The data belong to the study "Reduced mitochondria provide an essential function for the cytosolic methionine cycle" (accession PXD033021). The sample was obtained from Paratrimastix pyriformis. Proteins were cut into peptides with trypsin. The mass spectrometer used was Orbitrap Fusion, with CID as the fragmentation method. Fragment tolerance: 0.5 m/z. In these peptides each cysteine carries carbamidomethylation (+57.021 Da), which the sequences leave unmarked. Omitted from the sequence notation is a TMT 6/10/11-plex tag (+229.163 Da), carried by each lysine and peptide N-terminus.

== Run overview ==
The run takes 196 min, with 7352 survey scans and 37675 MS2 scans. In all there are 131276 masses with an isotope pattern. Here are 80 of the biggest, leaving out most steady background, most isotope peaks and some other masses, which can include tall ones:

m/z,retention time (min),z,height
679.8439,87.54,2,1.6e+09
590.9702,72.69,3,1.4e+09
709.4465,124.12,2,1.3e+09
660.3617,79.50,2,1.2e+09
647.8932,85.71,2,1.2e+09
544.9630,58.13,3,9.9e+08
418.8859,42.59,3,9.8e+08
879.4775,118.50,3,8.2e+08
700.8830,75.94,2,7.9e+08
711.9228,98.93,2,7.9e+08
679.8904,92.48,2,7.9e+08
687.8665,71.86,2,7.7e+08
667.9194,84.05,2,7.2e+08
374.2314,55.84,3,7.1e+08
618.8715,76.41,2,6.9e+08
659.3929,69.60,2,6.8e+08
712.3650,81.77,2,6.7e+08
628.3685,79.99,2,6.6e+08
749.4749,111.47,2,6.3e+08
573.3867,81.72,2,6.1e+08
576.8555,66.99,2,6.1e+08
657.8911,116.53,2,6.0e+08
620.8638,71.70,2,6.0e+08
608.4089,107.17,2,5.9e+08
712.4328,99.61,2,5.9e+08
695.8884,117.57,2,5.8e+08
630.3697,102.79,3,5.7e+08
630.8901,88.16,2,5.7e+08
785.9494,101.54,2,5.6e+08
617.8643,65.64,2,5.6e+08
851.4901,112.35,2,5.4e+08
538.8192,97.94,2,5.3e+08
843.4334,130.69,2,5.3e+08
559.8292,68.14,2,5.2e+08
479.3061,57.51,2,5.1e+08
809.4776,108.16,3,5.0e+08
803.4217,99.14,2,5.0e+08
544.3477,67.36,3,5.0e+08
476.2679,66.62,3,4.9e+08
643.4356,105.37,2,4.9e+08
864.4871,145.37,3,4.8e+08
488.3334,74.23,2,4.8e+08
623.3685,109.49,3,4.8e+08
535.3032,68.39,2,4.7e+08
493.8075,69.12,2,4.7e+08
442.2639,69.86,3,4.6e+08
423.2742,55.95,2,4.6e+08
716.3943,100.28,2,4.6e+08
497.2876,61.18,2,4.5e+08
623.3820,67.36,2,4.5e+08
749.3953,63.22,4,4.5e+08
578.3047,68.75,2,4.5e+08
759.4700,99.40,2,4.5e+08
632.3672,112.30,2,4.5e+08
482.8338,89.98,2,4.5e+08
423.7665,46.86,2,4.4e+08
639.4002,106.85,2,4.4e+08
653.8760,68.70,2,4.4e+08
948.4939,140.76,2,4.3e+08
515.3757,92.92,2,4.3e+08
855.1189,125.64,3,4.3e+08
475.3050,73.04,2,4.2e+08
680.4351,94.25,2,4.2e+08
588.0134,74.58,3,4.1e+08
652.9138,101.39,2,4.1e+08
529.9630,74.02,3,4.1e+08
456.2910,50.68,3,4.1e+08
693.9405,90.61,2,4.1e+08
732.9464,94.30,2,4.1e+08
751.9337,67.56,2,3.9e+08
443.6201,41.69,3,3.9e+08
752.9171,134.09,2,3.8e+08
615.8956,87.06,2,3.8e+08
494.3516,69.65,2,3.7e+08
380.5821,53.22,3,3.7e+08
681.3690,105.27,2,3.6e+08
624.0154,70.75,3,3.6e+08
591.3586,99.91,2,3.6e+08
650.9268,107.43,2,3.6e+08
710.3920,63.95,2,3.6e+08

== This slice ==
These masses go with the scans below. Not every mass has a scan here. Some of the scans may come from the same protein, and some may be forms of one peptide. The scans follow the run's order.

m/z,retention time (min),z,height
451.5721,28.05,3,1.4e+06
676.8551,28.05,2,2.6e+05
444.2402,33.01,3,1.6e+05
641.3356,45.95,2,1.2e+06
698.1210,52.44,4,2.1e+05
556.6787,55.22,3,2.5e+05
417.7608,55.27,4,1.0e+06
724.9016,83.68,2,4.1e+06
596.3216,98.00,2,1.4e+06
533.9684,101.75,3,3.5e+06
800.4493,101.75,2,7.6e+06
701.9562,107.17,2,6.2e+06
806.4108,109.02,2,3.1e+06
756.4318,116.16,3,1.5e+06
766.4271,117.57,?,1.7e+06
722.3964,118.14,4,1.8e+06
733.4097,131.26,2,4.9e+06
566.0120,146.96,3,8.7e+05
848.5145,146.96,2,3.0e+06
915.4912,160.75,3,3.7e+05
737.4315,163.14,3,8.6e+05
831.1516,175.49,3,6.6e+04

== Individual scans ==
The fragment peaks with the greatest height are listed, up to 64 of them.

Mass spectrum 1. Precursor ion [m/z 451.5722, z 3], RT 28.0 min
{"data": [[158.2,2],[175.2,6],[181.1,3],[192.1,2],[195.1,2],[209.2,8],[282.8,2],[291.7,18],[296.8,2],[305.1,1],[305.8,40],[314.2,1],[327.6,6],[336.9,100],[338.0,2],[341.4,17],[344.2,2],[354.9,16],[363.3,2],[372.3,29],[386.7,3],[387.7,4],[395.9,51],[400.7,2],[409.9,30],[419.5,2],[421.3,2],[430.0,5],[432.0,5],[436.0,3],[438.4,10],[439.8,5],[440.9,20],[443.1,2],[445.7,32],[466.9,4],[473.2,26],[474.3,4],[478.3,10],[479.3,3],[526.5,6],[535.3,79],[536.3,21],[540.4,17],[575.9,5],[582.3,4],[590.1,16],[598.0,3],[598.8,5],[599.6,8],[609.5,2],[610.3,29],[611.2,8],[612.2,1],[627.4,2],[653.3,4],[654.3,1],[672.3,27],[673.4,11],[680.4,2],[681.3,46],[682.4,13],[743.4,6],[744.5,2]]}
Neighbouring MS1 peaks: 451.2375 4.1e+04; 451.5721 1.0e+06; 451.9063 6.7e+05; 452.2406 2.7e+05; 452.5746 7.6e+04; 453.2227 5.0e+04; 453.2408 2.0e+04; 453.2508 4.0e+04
Sequence: NEHAHGGFVR (prob. 99%)
Protein: VWFA domain-containing protein (PAPYR_6482, A0ABQ8UMG1)
Peak assignments: 175.2 y1 | 305.8 b3 2+ | 336.9 y6 2+ | 341.4 b4 2+ | 344.2 b1 | 372.3 y7 2+ | 409.9 b5 2+ | 421.3 y3 | 438.4 b6 2+ | 440.9 y8 2+ | 445.7 precursor-H2O 3+ | 466.9 b7 2+ | 473.2 b2 | 474.3 b2 M+1 | 478.3 y4 | 479.3 y4 M+1 | 535.3 y5 | 536.3 y5 M+1 | 540.4 b8 2+ | 582.3 a3 | 590.1 b9 2+ | 610.3 b3 | 611.2 b3 M+1 | 653.3 a4 | 672.3 y6 | 673.4 y6 M+1 | 681.3 b4 | 682.4 b4 M+1 | 743.4 y7 | 744.5 y7 M+1

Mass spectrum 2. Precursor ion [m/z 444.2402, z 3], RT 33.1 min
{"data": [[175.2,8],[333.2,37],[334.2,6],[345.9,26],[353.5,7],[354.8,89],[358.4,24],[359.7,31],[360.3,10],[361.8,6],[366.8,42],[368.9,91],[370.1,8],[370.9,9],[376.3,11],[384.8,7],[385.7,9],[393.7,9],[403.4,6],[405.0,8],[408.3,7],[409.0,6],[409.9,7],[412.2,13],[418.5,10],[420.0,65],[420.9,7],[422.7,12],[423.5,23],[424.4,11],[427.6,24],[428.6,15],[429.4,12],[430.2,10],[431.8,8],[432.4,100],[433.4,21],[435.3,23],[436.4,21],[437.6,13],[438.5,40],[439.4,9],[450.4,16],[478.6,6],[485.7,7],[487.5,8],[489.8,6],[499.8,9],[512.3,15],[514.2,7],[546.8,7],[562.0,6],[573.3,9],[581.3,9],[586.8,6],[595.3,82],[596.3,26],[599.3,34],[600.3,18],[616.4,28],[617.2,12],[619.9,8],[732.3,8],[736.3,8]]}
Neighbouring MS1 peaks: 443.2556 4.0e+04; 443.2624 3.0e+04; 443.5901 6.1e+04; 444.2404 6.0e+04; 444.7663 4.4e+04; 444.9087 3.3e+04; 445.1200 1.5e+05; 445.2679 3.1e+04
Sequence: QPGSHYVGTR (prob. 99%)
Protein: DNA ligase (PAPYR_9787, A0ABQ8U7K5)
Peak assignments: 175.2 y1 | 333.2 y3 | 359.7 b5-H2O 2+ | 366.8 y6 2+ | 368.9 b5 2+ | 432.4 y4 | 433.4 y4 M+1 | 438.5 precursor-H2O 3+ | 450.4 b6 2+ | 487.5 y9 2+ | 499.8 b7 2+ | 512.3 b3 | 581.3 b4-H2O | 595.3 y5 | 596.3 y5 M+1 | 599.3 b4 | 600.3 b4 M+1 | 732.3 y6 | 736.3 b5

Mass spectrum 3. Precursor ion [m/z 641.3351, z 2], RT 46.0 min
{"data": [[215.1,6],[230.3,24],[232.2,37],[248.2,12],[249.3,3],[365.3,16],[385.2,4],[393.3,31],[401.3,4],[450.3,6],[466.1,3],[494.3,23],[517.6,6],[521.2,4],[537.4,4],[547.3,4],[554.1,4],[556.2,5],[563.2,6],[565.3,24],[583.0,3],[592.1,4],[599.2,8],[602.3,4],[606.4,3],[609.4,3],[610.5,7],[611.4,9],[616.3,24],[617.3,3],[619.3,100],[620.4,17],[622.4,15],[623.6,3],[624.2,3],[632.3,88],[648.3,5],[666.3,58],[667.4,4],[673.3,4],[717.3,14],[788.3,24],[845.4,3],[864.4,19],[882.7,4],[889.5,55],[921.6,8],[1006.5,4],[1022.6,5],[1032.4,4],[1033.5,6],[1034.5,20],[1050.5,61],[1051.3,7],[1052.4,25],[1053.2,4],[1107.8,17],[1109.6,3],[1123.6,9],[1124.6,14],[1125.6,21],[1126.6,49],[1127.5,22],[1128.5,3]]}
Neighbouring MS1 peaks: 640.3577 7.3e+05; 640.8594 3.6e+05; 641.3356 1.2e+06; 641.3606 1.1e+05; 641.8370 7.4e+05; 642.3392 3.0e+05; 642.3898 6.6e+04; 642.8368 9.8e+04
Sequence: YTATPTGEGR (prob. 99%)
Protein: Strictosidine synthase (PAPYR_8090, A0ABQ8UBE0)
Peak assignments: 215.1 y2-NH3 | 232.2 y2 | 365.3 a1 | 393.3 b1 | 401.3 y4-NH3 | 494.3 b2 | 537.4 a3 | 547.3 b3-H2O | 565.3 b3 | 599.2 y6-NH3 | 616.3 y6 | 617.3 y6 M+1 | 632.3 precursor-H2O 2+ | 648.3 b4-H2O | 666.3 b4 | 667.4 b4 M+1 | 717.3 y7 | 788.3 y8 | 864.4 b6 | 889.5 y9 | 921.6 b7 | 1022.6 a8 | 1032.4 b8-H2O | 1050.5 b8

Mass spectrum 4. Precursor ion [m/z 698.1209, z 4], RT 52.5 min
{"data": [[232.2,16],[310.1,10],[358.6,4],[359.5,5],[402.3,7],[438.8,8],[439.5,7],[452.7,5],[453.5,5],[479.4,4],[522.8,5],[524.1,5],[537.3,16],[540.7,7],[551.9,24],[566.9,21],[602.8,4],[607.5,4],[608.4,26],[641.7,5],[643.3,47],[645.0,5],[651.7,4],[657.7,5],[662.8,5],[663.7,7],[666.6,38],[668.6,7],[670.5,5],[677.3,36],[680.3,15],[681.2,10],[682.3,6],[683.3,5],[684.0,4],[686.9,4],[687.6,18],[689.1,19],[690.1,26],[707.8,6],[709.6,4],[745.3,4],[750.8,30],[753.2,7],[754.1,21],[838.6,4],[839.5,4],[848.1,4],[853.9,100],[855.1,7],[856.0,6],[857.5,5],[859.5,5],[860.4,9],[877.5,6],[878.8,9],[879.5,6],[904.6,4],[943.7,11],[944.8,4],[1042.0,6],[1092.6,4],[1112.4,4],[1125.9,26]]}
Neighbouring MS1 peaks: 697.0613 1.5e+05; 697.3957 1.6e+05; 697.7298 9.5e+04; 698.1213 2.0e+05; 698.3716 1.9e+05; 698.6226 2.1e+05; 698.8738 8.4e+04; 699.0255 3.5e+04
Sequence: KESTPAPDEQRPGSAAPAPPDGR (prob. 75%) / another sequence or form (prob. 25%)
Protein: COPII coat assembly protein SEC16 (PAPYR_448, A0ABQ8UVQ8), if the peptide is right
Peak assignments: 232.2 y2 | 537.3 b6 2+ | 566.9 b11 3+ | 643.3 b8 2+ | 680.3 y14-H2O 2+ or y14-NH3 2+ | 689.1 y14 2+ | 709.6 y7 | 750.8 b18 3+ | 853.9 b21 3+ | 859.5 y17 2+ | 904.6 b4 | 943.7 y19 2+ | 1092.6 y12

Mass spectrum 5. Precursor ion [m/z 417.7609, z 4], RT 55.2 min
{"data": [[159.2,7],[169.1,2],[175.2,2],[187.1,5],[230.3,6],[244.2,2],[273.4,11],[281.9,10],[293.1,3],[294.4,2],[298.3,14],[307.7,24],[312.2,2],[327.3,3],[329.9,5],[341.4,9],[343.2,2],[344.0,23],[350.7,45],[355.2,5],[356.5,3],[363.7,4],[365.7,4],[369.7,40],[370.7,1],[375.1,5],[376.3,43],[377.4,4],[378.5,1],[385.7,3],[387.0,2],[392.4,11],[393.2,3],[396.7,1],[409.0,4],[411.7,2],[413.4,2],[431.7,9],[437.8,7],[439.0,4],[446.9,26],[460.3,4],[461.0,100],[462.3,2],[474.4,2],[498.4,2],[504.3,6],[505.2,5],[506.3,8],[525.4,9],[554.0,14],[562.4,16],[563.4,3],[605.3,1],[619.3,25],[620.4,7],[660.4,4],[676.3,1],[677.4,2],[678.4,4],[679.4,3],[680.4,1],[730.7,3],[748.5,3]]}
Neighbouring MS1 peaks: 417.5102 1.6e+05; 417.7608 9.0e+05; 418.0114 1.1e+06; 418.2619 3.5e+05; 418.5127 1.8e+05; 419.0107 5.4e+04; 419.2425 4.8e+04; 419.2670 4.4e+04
Sequence: KVPHEGWK (prob. 99%)
Protein: DNA ligase (PAPYR_9787, A0ABQ8U7K5)
Peak assignments: 159.2 immonium W | 281.9 y2 2+ | 307.7 b4 3+ | 344.0 b2 2+ | 350.7 b5 3+ | 369.7 b6 3+ | 376.3 y1 | 377.4 y1 M+1 | 392.4 b3 2+ | 431.7 b7 3+ | 461.0 b4 2+ | 525.4 b5 2+ | 554.0 b6 2+ | 562.4 y2 | 563.4 y2 M+1 | 619.3 y3 | 620.4 y3 M+1 | 748.5 y4

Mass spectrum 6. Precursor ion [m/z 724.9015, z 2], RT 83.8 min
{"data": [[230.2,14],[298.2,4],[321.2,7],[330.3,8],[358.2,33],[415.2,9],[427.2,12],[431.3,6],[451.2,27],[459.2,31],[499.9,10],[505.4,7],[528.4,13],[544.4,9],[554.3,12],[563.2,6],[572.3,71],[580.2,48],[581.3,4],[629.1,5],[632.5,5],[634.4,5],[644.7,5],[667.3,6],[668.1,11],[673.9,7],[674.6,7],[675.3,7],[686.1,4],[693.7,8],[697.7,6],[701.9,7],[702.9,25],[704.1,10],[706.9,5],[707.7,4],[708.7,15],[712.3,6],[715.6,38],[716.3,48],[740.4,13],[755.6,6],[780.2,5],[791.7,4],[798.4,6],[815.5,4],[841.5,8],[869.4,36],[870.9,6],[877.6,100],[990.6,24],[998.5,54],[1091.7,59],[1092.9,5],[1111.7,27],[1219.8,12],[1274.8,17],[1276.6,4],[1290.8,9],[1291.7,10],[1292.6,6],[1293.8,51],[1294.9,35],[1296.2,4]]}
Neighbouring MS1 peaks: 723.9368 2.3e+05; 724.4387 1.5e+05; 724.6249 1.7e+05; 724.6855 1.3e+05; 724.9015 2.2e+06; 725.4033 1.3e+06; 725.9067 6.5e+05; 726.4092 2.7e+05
Sequence: QTLPAEELYR (prob. 99%)
Protein: Pre-mRNA-splicing factor SYF2 (PAPYR_4133, A0ABQ8UQC1)
Peak assignments: 330.3 a1 | 358.2 b1 | 431.3 a2 | 451.2 y3 | 459.2 b2 | 544.4 a3 | 554.3 b3-H2O | 563.2 y4-NH3 | 572.3 b3 | 580.2 y4 | 581.3 y4 M+1 | 712.3 a5 | 716.3 precursor-H2O 2+ | 740.4 b5 | 841.5 a6 | 869.4 b6 | 877.6 y7 | 990.6 y8 | 998.5 b7 | 1091.7 y9 | 1111.7 b8 | 1274.8 b9

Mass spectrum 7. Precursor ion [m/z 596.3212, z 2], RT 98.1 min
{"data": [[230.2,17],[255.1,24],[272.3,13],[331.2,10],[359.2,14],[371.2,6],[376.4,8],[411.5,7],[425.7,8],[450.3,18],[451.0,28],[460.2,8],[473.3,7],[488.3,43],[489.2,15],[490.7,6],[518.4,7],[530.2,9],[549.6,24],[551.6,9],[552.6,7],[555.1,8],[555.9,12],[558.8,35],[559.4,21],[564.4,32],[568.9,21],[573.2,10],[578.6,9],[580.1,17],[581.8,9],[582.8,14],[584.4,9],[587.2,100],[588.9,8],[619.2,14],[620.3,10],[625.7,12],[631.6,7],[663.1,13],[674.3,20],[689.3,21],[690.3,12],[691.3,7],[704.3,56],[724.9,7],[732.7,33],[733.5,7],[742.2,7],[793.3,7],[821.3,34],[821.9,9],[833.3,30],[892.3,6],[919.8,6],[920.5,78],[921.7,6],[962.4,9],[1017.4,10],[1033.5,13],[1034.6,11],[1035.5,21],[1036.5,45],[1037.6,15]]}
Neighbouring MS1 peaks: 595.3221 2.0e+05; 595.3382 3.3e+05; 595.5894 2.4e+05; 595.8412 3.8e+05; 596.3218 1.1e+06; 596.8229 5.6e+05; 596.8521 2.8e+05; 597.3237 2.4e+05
Sequence: EEWFVPR (prob. 90%)
Protein: Strictosidine synthase (PAPYR_8090, A0ABQ8UBE0)
Peak assignments: 255.1 y2-NH3 | 272.3 y2 | 331.2 a1 | 359.2 b1 | 371.2 y3 | 460.2 a2 | 488.3 b2 | 489.2 b2 M+1 | 518.4 y4 | 587.2 precursor-H2O 2+ | 674.3 b3 | 704.3 y5 | 821.3 b4 | 833.3 y6 | 892.3 a5 | 920.5 b5 | 921.7 b5 M+1 | 1017.4 b6

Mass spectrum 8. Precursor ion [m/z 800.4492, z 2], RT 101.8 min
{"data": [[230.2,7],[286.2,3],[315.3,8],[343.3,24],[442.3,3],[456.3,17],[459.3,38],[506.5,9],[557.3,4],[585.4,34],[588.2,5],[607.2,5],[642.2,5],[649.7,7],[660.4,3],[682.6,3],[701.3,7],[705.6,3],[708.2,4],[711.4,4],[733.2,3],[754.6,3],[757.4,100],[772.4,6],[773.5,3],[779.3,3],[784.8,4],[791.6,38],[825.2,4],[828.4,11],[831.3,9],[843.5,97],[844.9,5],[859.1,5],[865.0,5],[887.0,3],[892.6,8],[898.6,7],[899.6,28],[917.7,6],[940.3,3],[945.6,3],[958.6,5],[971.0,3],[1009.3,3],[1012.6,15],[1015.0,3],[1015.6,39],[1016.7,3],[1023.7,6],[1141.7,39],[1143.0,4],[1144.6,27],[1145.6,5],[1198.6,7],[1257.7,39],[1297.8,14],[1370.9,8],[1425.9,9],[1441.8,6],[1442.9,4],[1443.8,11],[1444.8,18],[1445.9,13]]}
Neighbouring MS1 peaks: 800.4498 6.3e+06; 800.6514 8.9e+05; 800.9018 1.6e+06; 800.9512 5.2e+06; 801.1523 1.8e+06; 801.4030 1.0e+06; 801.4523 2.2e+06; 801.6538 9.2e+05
Sequence: LLEGDAALEGVQR (prob. 99%)
Protein: VWFA domain-containing protein (PAPYR_6482, A0ABQ8UMG1)
Peak assignments: 286.2 y2-NH3 | 315.3 a1 | 343.3 b1 | 442.3 y4-NH3 | 456.3 b2 | 459.3 y4 | 557.3 a3 | 585.4 b3 | 588.2 y5 | 701.3 y6 | 754.6 y7-H2O | 757.4 b5 | 772.4 y7 | 773.5 y7 M+1 | 791.6 precursor-H2O 2+ | 828.4 b6 | 843.5 y8 | 899.6 b7 | 958.6 y9 | 1012.6 b8 | 1015.6 y10 | 1016.7 y10 M+1 | 1141.7 b9 | 1144.6 y11 | 1145.6 y11 M+1 | 1198.6 b10 | 1257.7 y12 | 1297.8 b11 | 1425.9 b12

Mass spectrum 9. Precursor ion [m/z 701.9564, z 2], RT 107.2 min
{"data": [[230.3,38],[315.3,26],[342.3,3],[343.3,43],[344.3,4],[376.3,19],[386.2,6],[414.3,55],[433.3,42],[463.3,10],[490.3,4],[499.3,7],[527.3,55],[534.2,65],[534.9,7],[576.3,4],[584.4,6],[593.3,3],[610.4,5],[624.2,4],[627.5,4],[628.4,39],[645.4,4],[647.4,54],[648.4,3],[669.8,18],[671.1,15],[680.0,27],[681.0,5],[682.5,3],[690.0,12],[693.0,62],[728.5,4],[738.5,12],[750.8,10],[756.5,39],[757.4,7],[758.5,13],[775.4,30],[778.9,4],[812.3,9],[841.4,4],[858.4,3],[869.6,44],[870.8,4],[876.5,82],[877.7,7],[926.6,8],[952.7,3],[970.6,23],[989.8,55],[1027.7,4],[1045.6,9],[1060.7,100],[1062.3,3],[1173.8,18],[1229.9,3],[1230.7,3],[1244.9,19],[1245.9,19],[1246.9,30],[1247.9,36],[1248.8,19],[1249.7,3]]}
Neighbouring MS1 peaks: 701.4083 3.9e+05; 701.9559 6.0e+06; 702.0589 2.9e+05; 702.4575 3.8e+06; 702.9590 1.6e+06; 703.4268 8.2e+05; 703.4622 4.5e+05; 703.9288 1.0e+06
Sequence: IALTQLTGK (prob. 99%)
Protein: Pyridoxamine 5'-phosphate oxidase-related FMN-binding (PAPYR_3113, A0ABQ8UMU6)
Peak assignments: 315.3 a1 or y4-H2O 2+ | 343.3 b1 | 376.3 y1 | 386.2 a2 | 414.3 b2 | 433.3 y2 | 499.3 a3 | 527.3 b3 | 534.2 y3 | 610.4 b4-H2O | 628.4 b4 | 647.4 y4 | 648.4 y4 M+1 | 693.0 precursor-H2O 2+ | 728.5 a5 | 738.5 b5-H2O | 756.5 b5 | 758.5 y5-NH3 | 775.4 y5 | 869.6 b6 | 876.5 y6 | 952.7 b7-H2O | 970.6 b7 | 989.8 y7 | 1027.7 b8 | 1060.7 y8

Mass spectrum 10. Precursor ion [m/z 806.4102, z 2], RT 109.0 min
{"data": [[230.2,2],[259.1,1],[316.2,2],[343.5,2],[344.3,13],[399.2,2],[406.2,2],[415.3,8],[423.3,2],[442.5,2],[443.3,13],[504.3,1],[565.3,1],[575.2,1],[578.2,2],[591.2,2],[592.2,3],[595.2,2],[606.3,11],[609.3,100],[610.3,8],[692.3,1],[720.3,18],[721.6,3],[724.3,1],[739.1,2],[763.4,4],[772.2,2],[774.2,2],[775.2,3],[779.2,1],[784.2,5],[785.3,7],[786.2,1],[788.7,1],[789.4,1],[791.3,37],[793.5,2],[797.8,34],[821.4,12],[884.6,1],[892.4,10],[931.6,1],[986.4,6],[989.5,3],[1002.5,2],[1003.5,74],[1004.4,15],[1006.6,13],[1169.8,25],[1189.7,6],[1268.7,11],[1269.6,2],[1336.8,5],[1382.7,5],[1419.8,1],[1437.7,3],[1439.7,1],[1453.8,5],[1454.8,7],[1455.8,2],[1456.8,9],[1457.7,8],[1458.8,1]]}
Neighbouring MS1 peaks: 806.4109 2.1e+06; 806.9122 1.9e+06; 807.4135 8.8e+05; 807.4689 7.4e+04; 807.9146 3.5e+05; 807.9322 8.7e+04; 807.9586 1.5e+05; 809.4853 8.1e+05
Sequence: NVYNAPDWFTR (prob. 99%)
Protein: DNA ligase (PAPYR_9787, A0ABQ8U7K5)
Peak assignments: 316.2 a1 | 344.3 b1 | 415.3 a2 | 423.3 y3 | 443.3 b2 | 592.2 y4-NH3 | 606.3 b3 | 609.3 y4 | 610.3 y4 M+1 | 720.3 b4 | 763.4 a5 | 774.2 b5-NH3 | 791.3 b5 | 797.8 precursor-H2O 2+ | 821.4 y6 | 892.4 y7 | 986.4 b7-NH3 | 989.5 y8-NH3 | 1003.5 b7 | 1004.4 b7 M+1 | 1006.6 y8 | 1169.8 y9 | 1189.7 b8 | 1268.7 y10 | 1269.6 y10 M+1 | 1336.8 b9 | 1437.7 b10

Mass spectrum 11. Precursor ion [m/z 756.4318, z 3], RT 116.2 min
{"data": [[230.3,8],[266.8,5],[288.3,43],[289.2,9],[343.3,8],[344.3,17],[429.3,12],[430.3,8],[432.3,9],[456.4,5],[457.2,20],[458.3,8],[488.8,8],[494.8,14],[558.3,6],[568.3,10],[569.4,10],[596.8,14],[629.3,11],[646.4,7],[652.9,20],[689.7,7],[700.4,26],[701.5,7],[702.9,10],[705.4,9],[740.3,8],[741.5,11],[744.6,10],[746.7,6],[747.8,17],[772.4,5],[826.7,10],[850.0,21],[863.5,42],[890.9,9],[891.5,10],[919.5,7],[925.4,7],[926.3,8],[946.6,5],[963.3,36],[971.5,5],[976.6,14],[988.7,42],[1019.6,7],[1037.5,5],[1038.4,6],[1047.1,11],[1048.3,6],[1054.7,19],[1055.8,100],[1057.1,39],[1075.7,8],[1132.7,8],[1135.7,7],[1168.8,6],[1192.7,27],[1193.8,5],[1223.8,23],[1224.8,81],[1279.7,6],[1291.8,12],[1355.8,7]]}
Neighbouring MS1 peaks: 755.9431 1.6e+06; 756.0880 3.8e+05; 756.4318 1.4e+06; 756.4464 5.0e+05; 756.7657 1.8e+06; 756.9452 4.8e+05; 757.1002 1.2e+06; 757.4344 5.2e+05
Sequence: LSGAAAYIVGFPTEEKR (prob. 99%)
Protein: AMP-activated protein kinase glycogen-binding domain-containing protein (PAPYR_6562, A0ABQ8UGH8)
Peak assignments: 266.8 y2 2+ | 343.3 b1 | 432.3 b7 2+ | 488.8 b8 2+ | 494.8 y6 2+ | 558.3 b4 | 568.3 y7 2+ | 596.8 y8 2+ | 629.3 b5 | 646.4 y9 2+ | 700.4 b6 | 701.5 b6 M+1 | 702.9 y10 2+ | 772.4 y4-H2O | 863.5 b7 | 890.9 y14 2+ | 891.5 y5 | 919.5 y15 2+ | 963.3 y16 2+ | 971.5 y6-NH3 | 976.6 b8 | 988.7 y6 | 1047.1 b16 2+ | 1075.7 b9 | 1132.7 b10 | 1135.7 y7 | 1192.7 y8 | 1193.8 y8 M+1 | 1279.7 b11 | 1291.8 y9

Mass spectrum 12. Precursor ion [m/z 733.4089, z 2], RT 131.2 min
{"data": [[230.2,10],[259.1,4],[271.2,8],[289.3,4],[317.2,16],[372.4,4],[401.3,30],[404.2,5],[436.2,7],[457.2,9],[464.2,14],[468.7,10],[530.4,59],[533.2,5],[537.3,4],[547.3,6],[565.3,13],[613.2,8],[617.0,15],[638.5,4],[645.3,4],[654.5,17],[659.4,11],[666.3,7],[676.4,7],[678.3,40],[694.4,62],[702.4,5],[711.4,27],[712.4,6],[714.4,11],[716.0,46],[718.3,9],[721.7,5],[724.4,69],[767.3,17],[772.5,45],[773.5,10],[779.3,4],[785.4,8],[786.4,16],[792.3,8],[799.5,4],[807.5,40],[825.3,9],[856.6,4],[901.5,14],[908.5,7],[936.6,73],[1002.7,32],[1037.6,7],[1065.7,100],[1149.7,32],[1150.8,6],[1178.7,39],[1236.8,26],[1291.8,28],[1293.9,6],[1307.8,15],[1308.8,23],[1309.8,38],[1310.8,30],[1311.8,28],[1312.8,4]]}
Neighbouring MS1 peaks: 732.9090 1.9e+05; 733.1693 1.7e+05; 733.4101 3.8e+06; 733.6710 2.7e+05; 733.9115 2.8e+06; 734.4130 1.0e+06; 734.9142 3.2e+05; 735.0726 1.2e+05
Sequence: SFTEIEEILR (prob. 99%)
Protein: AMP-activated protein kinase glycogen-binding domain-containing protein (PAPYR_6562, A0ABQ8UGH8)
Peak assignments: 271.2 y2-NH3 | 289.3 a1 | 317.2 b1 | 401.3 y3 | 436.2 a2 | 464.2 b2 | 530.4 y4 | 537.3 a3 | 547.3 b3-H2O | 565.3 b3 | 659.4 y5 | 666.3 a4 | 676.4 b4-H2O | 694.4 b4 | 724.4 precursor-H2O 2+ | 772.5 y6 | 773.5 y6 M+1 | 807.5 b5 | 901.5 y7 | 908.5 a6 | 936.6 b6 | 1002.7 y8 | 1037.6 a7 | 1149.7 y9 | 1150.8 y9 M+1 | 1178.7 b8 | 1291.8 b9

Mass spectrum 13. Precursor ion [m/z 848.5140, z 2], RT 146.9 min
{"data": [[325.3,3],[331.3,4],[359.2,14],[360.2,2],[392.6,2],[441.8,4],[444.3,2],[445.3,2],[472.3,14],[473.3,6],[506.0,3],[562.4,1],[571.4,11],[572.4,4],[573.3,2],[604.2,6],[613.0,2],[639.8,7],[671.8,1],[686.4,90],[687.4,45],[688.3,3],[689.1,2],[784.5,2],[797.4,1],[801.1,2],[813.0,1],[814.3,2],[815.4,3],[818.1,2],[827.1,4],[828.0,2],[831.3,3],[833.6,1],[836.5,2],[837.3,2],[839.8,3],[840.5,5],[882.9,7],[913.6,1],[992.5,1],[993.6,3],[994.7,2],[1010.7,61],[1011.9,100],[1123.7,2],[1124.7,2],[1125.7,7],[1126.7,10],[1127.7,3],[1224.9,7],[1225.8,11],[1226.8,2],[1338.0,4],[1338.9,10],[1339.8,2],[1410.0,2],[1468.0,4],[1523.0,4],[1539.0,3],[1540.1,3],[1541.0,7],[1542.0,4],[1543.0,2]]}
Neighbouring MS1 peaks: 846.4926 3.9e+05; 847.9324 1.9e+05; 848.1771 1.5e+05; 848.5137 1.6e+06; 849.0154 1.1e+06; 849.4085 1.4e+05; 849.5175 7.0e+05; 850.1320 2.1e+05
Sequence: EIVDPVQLTAILR (prob. 99%)
Protein: Pyridoxamine 5'-phosphate oxidase-related FMN-binding (PAPYR_3113, A0ABQ8UMU6)
Peak assignments: 331.3 a1 | 359.2 b1 | 360.2 b1 M+1 | 444.3 a2 | 472.3 y4 or b2 | 506.0 y9 2+ | 571.4 b3 | 572.4 b3 M+1 | 686.4 b4 or y6 | 839.8 precursor-H2O 2+ | 1010.7 y9 | 1123.7 b8 | 1124.7 b8 M+1 | 1125.7 y10 | 1338.0 y12

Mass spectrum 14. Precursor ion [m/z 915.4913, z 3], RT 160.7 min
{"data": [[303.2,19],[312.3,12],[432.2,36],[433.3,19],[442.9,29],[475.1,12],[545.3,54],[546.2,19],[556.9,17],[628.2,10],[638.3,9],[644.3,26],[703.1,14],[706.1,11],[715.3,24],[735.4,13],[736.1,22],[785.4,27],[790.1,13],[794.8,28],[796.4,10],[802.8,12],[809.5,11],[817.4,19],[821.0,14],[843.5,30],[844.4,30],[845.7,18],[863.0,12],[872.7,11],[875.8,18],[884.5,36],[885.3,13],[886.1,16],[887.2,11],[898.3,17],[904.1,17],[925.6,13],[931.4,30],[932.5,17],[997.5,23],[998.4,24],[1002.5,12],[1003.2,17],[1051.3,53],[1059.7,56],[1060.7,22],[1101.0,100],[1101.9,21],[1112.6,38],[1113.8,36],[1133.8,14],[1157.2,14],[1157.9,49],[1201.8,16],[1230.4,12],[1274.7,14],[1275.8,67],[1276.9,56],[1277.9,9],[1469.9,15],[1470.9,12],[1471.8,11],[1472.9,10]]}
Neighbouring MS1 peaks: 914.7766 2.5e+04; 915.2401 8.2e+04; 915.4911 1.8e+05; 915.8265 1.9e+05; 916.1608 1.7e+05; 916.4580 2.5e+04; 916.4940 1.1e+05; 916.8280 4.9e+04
Sequence: AIEELVLDYPVDVGASEAVLEQR (prob. 99%)
Protein: Uncharacterized protein (PAPYR_3250, A0ABQ8USA5)
Peak assignments: 303.2 y2 | 432.2 y3 | 545.3 y4 | 546.2 y4 M+1 | 644.3 y5 | 715.3 y6 | 735.4 y14 2+ | 785.4 b5 | 817.4 y15 2+ | 843.5 b13 2+ | 863.0 b14-H2O 2+ | 884.5 b6 | 885.3 b6 M+1 | 931.4 y8 | 932.5 y8 M+1 | 997.5 b7 | 1002.5 y9 | 1051.3 b18 2+ | 1059.7 y10 | 1060.7 y10 M+1 | 1101.0 b19 2+ | 1112.6 b8 | 1157.2 b20 2+ or y21-H2O 2+ | 1275.8 b9 | 1276.9 b9 M+1

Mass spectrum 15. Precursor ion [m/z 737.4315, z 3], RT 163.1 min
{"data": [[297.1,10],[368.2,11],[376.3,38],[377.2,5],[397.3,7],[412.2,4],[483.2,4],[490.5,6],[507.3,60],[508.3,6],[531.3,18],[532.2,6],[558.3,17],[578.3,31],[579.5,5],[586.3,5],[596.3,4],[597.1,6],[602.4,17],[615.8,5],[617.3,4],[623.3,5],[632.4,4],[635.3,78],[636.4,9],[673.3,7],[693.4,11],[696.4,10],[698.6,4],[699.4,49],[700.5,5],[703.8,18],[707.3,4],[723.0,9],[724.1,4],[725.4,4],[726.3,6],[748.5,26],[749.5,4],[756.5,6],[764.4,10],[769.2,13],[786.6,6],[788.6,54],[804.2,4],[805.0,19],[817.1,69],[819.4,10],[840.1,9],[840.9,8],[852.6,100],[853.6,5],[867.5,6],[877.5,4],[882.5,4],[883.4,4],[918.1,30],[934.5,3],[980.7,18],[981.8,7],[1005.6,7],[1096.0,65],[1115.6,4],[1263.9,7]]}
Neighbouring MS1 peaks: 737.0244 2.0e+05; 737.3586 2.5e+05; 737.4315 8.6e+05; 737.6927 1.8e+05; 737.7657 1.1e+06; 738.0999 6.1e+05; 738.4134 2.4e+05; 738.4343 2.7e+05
Sequence: AVWIPALDPAQALGAMK (prob. 99%)
Protein: AMP-activated protein kinase glycogen-binding domain-containing protein (PAPYR_6562, A0ABQ8UGH8)
Peak assignments: 376.3 y1 | 377.2 y1 M+1 | 507.3 y2 | 508.3 y2 M+1 | 558.3 y9 2+ or a3 | 578.3 y3 | 579.5 y3 M+1 | 586.3 b3 | 615.8 y10 2+ | 617.3 y4-H2O | 632.4 b10 2+ | 635.3 y4 | 636.4 y4 M+1 | 696.4 b11 2+ | 699.4 b4 | 700.5 b4 M+1 | 723.0 b12-H2O 2+ | 748.5 y5 | 749.5 y5 M+1 | 756.5 y13 2+ | 788.6 b13 2+ | 817.1 b14 2+ | 819.4 y6 | 852.6 b15 2+ | 867.5 b6 | 918.1 b16 2+ | 980.7 b7 | 981.8 b7 M+1 | 1115.6 y9 | 1263.9 b10

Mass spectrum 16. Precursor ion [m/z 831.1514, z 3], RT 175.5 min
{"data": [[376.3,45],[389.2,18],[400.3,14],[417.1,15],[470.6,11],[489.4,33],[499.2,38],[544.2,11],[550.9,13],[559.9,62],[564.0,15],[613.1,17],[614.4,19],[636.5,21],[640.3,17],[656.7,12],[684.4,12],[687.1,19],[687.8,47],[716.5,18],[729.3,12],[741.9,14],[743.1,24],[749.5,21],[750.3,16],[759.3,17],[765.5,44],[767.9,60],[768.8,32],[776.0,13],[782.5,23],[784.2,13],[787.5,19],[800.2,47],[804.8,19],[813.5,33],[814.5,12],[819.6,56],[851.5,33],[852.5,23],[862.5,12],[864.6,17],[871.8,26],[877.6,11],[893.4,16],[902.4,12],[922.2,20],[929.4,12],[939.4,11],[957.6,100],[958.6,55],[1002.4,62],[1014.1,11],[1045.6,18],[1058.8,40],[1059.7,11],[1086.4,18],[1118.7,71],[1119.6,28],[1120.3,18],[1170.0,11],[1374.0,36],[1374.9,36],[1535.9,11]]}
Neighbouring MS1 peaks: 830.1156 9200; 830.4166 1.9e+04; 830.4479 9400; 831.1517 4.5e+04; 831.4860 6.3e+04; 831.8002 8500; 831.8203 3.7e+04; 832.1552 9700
Sequence: VAVPFTLPN(+0.98)GFPAVTNFIK (prob. 90%)
Protein: Strictosidine synthase (PAPYR_8090, A0ABQ8UBE0)
Peak assignments: 376.3 y1 | 400.3 b2 | 489.4 y2 | 499.2 b3 | 559.9 y8 2+ | 614.4 b10 2+ | 636.5 y3 | 687.8 b11 2+ | 750.3 y4 | 767.9 y12 2+ | 851.5 y5 | 852.5 y5 M+1 | 862.5 b15-H2O 2+ | 871.8 b15 2+ | 957.6 b7 | 958.6 b7 M+1 | 1002.4 b17 2+ | 1058.8 b18 2+ | 1118.7 y8 | 1119.6 y8 M+1 | 1374.0 b11 | 1374.9 b11 M+1

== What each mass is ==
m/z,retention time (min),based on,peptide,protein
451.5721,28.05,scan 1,NEHAHGGFVR,VWFA domain-containing protein (A0ABQ8UMG1)
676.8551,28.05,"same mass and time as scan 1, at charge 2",NEHAHGGFVR,VWFA domain-containing protein (A0ABQ8UMG1)
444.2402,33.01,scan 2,QPGSHYVGTR,DNA ligase (A0ABQ8U7K5)
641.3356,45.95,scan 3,YTATPTGEGR,Strictosidine synthase (A0ABQ8UBE0)
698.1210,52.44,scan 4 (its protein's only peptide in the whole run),KESTPAPDEQRPGSAAPAPPDGR (uncertain),"COPII coat assembly protein SEC16 (A0ABQ8UVQ8), if the peptide is right (rests on one peptide)"
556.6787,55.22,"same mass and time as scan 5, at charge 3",KVPHEGWK,DNA ligase (A0ABQ8U7K5)
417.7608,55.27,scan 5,KVPHEGWK,DNA ligase (A0ABQ8U7K5)
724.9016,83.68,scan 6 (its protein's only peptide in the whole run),QTLPAEELYR,Pre-mRNA-splicing factor SYF2 (A0ABQ8UQC1) (rests on one peptide)
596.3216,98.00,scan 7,EEWFVPR,Strictosidine synthase (A0ABQ8UBE0)
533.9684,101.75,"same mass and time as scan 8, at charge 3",LLEGDAALEGVQR,VWFA domain-containing protein (A0ABQ8UMG1)
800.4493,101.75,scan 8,LLEGDAALEGVQR,VWFA domain-containing protein (A0ABQ8UMG1)
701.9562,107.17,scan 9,IALTQLTGK,Pyridoxamine 5'-phosphate oxidase-related FMN-binding (A0ABQ8UMU6)
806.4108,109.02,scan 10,NVYNAPDWFTR,DNA ligase (A0ABQ8U7K5)
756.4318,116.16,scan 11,LSGAAAYIVGFPTEEKR,AMP-activated protein kinase glycogen-binding domain-containing protein (A0ABQ8UGH8)
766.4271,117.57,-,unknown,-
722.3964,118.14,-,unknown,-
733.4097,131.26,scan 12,SFTEIEEILR,AMP-activated protein kinase glycogen-binding domain-containing protein (A0ABQ8UGH8)
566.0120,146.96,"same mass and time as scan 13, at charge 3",EIVDPVQLTAILR,Pyridoxamine 5'-phosphate oxidase-related FMN-binding (A0ABQ8UMU6)
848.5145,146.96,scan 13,EIVDPVQLTAILR,Pyridoxamine 5'-phosphate oxidase-related FMN-binding (A0ABQ8UMU6)
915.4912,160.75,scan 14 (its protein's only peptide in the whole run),AIEELVLDYPVDVGASEAVLEQR,Uncharacterized protein (A0ABQ8USA5) (rests on one peptide)
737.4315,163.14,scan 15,AVWIPALDPAQALGAMK,AMP-activated protein kinase glycogen-binding domain-containing protein (A0ABQ8UGH8)
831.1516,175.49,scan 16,VAVPFTLPN(+0.98)GFPAVTNFIK,Strictosidine synthase (A0ABQ8UBE0)

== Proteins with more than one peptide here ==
- Scans 1 and 8: 2 peptides of VWFA domain-containing protein (PAPYR_6482, A0ABQ8UMG1). These scans cover residues 331-343 and 519-528 of its 656 residues.
- Scans 2, 5 and 10: 3 peptides of DNA ligase (PAPYR_9787, A0ABQ8U7K5). These scans cover residues 116-126, 154-161 and 237-246 of its 336 residues.
- Scans 3, 7 and 16: 3 peptides of Strictosidine synthase (PAPYR_8090, A0ABQ8UBE0). These scans cover residues 59-77, 186-195 and 245-251 of its 264 residues.
- Scans 9 and 13: 2 peptides of Pyridoxamine 5'-phosphate oxidase-related FMN-binding (PAPYR_3113, A0ABQ8UMU6). These scans cover residues 9-21 and 199-207 of its 213 residues.
- Scans 11, 12 and 15: 3 peptides of AMP-activated protein kinase glycogen-binding domain-containing protein (PAPYR_6562, A0ABQ8UGH8). These scans cover residues 10-19, 94-110 and 133-149 of its 301 residues.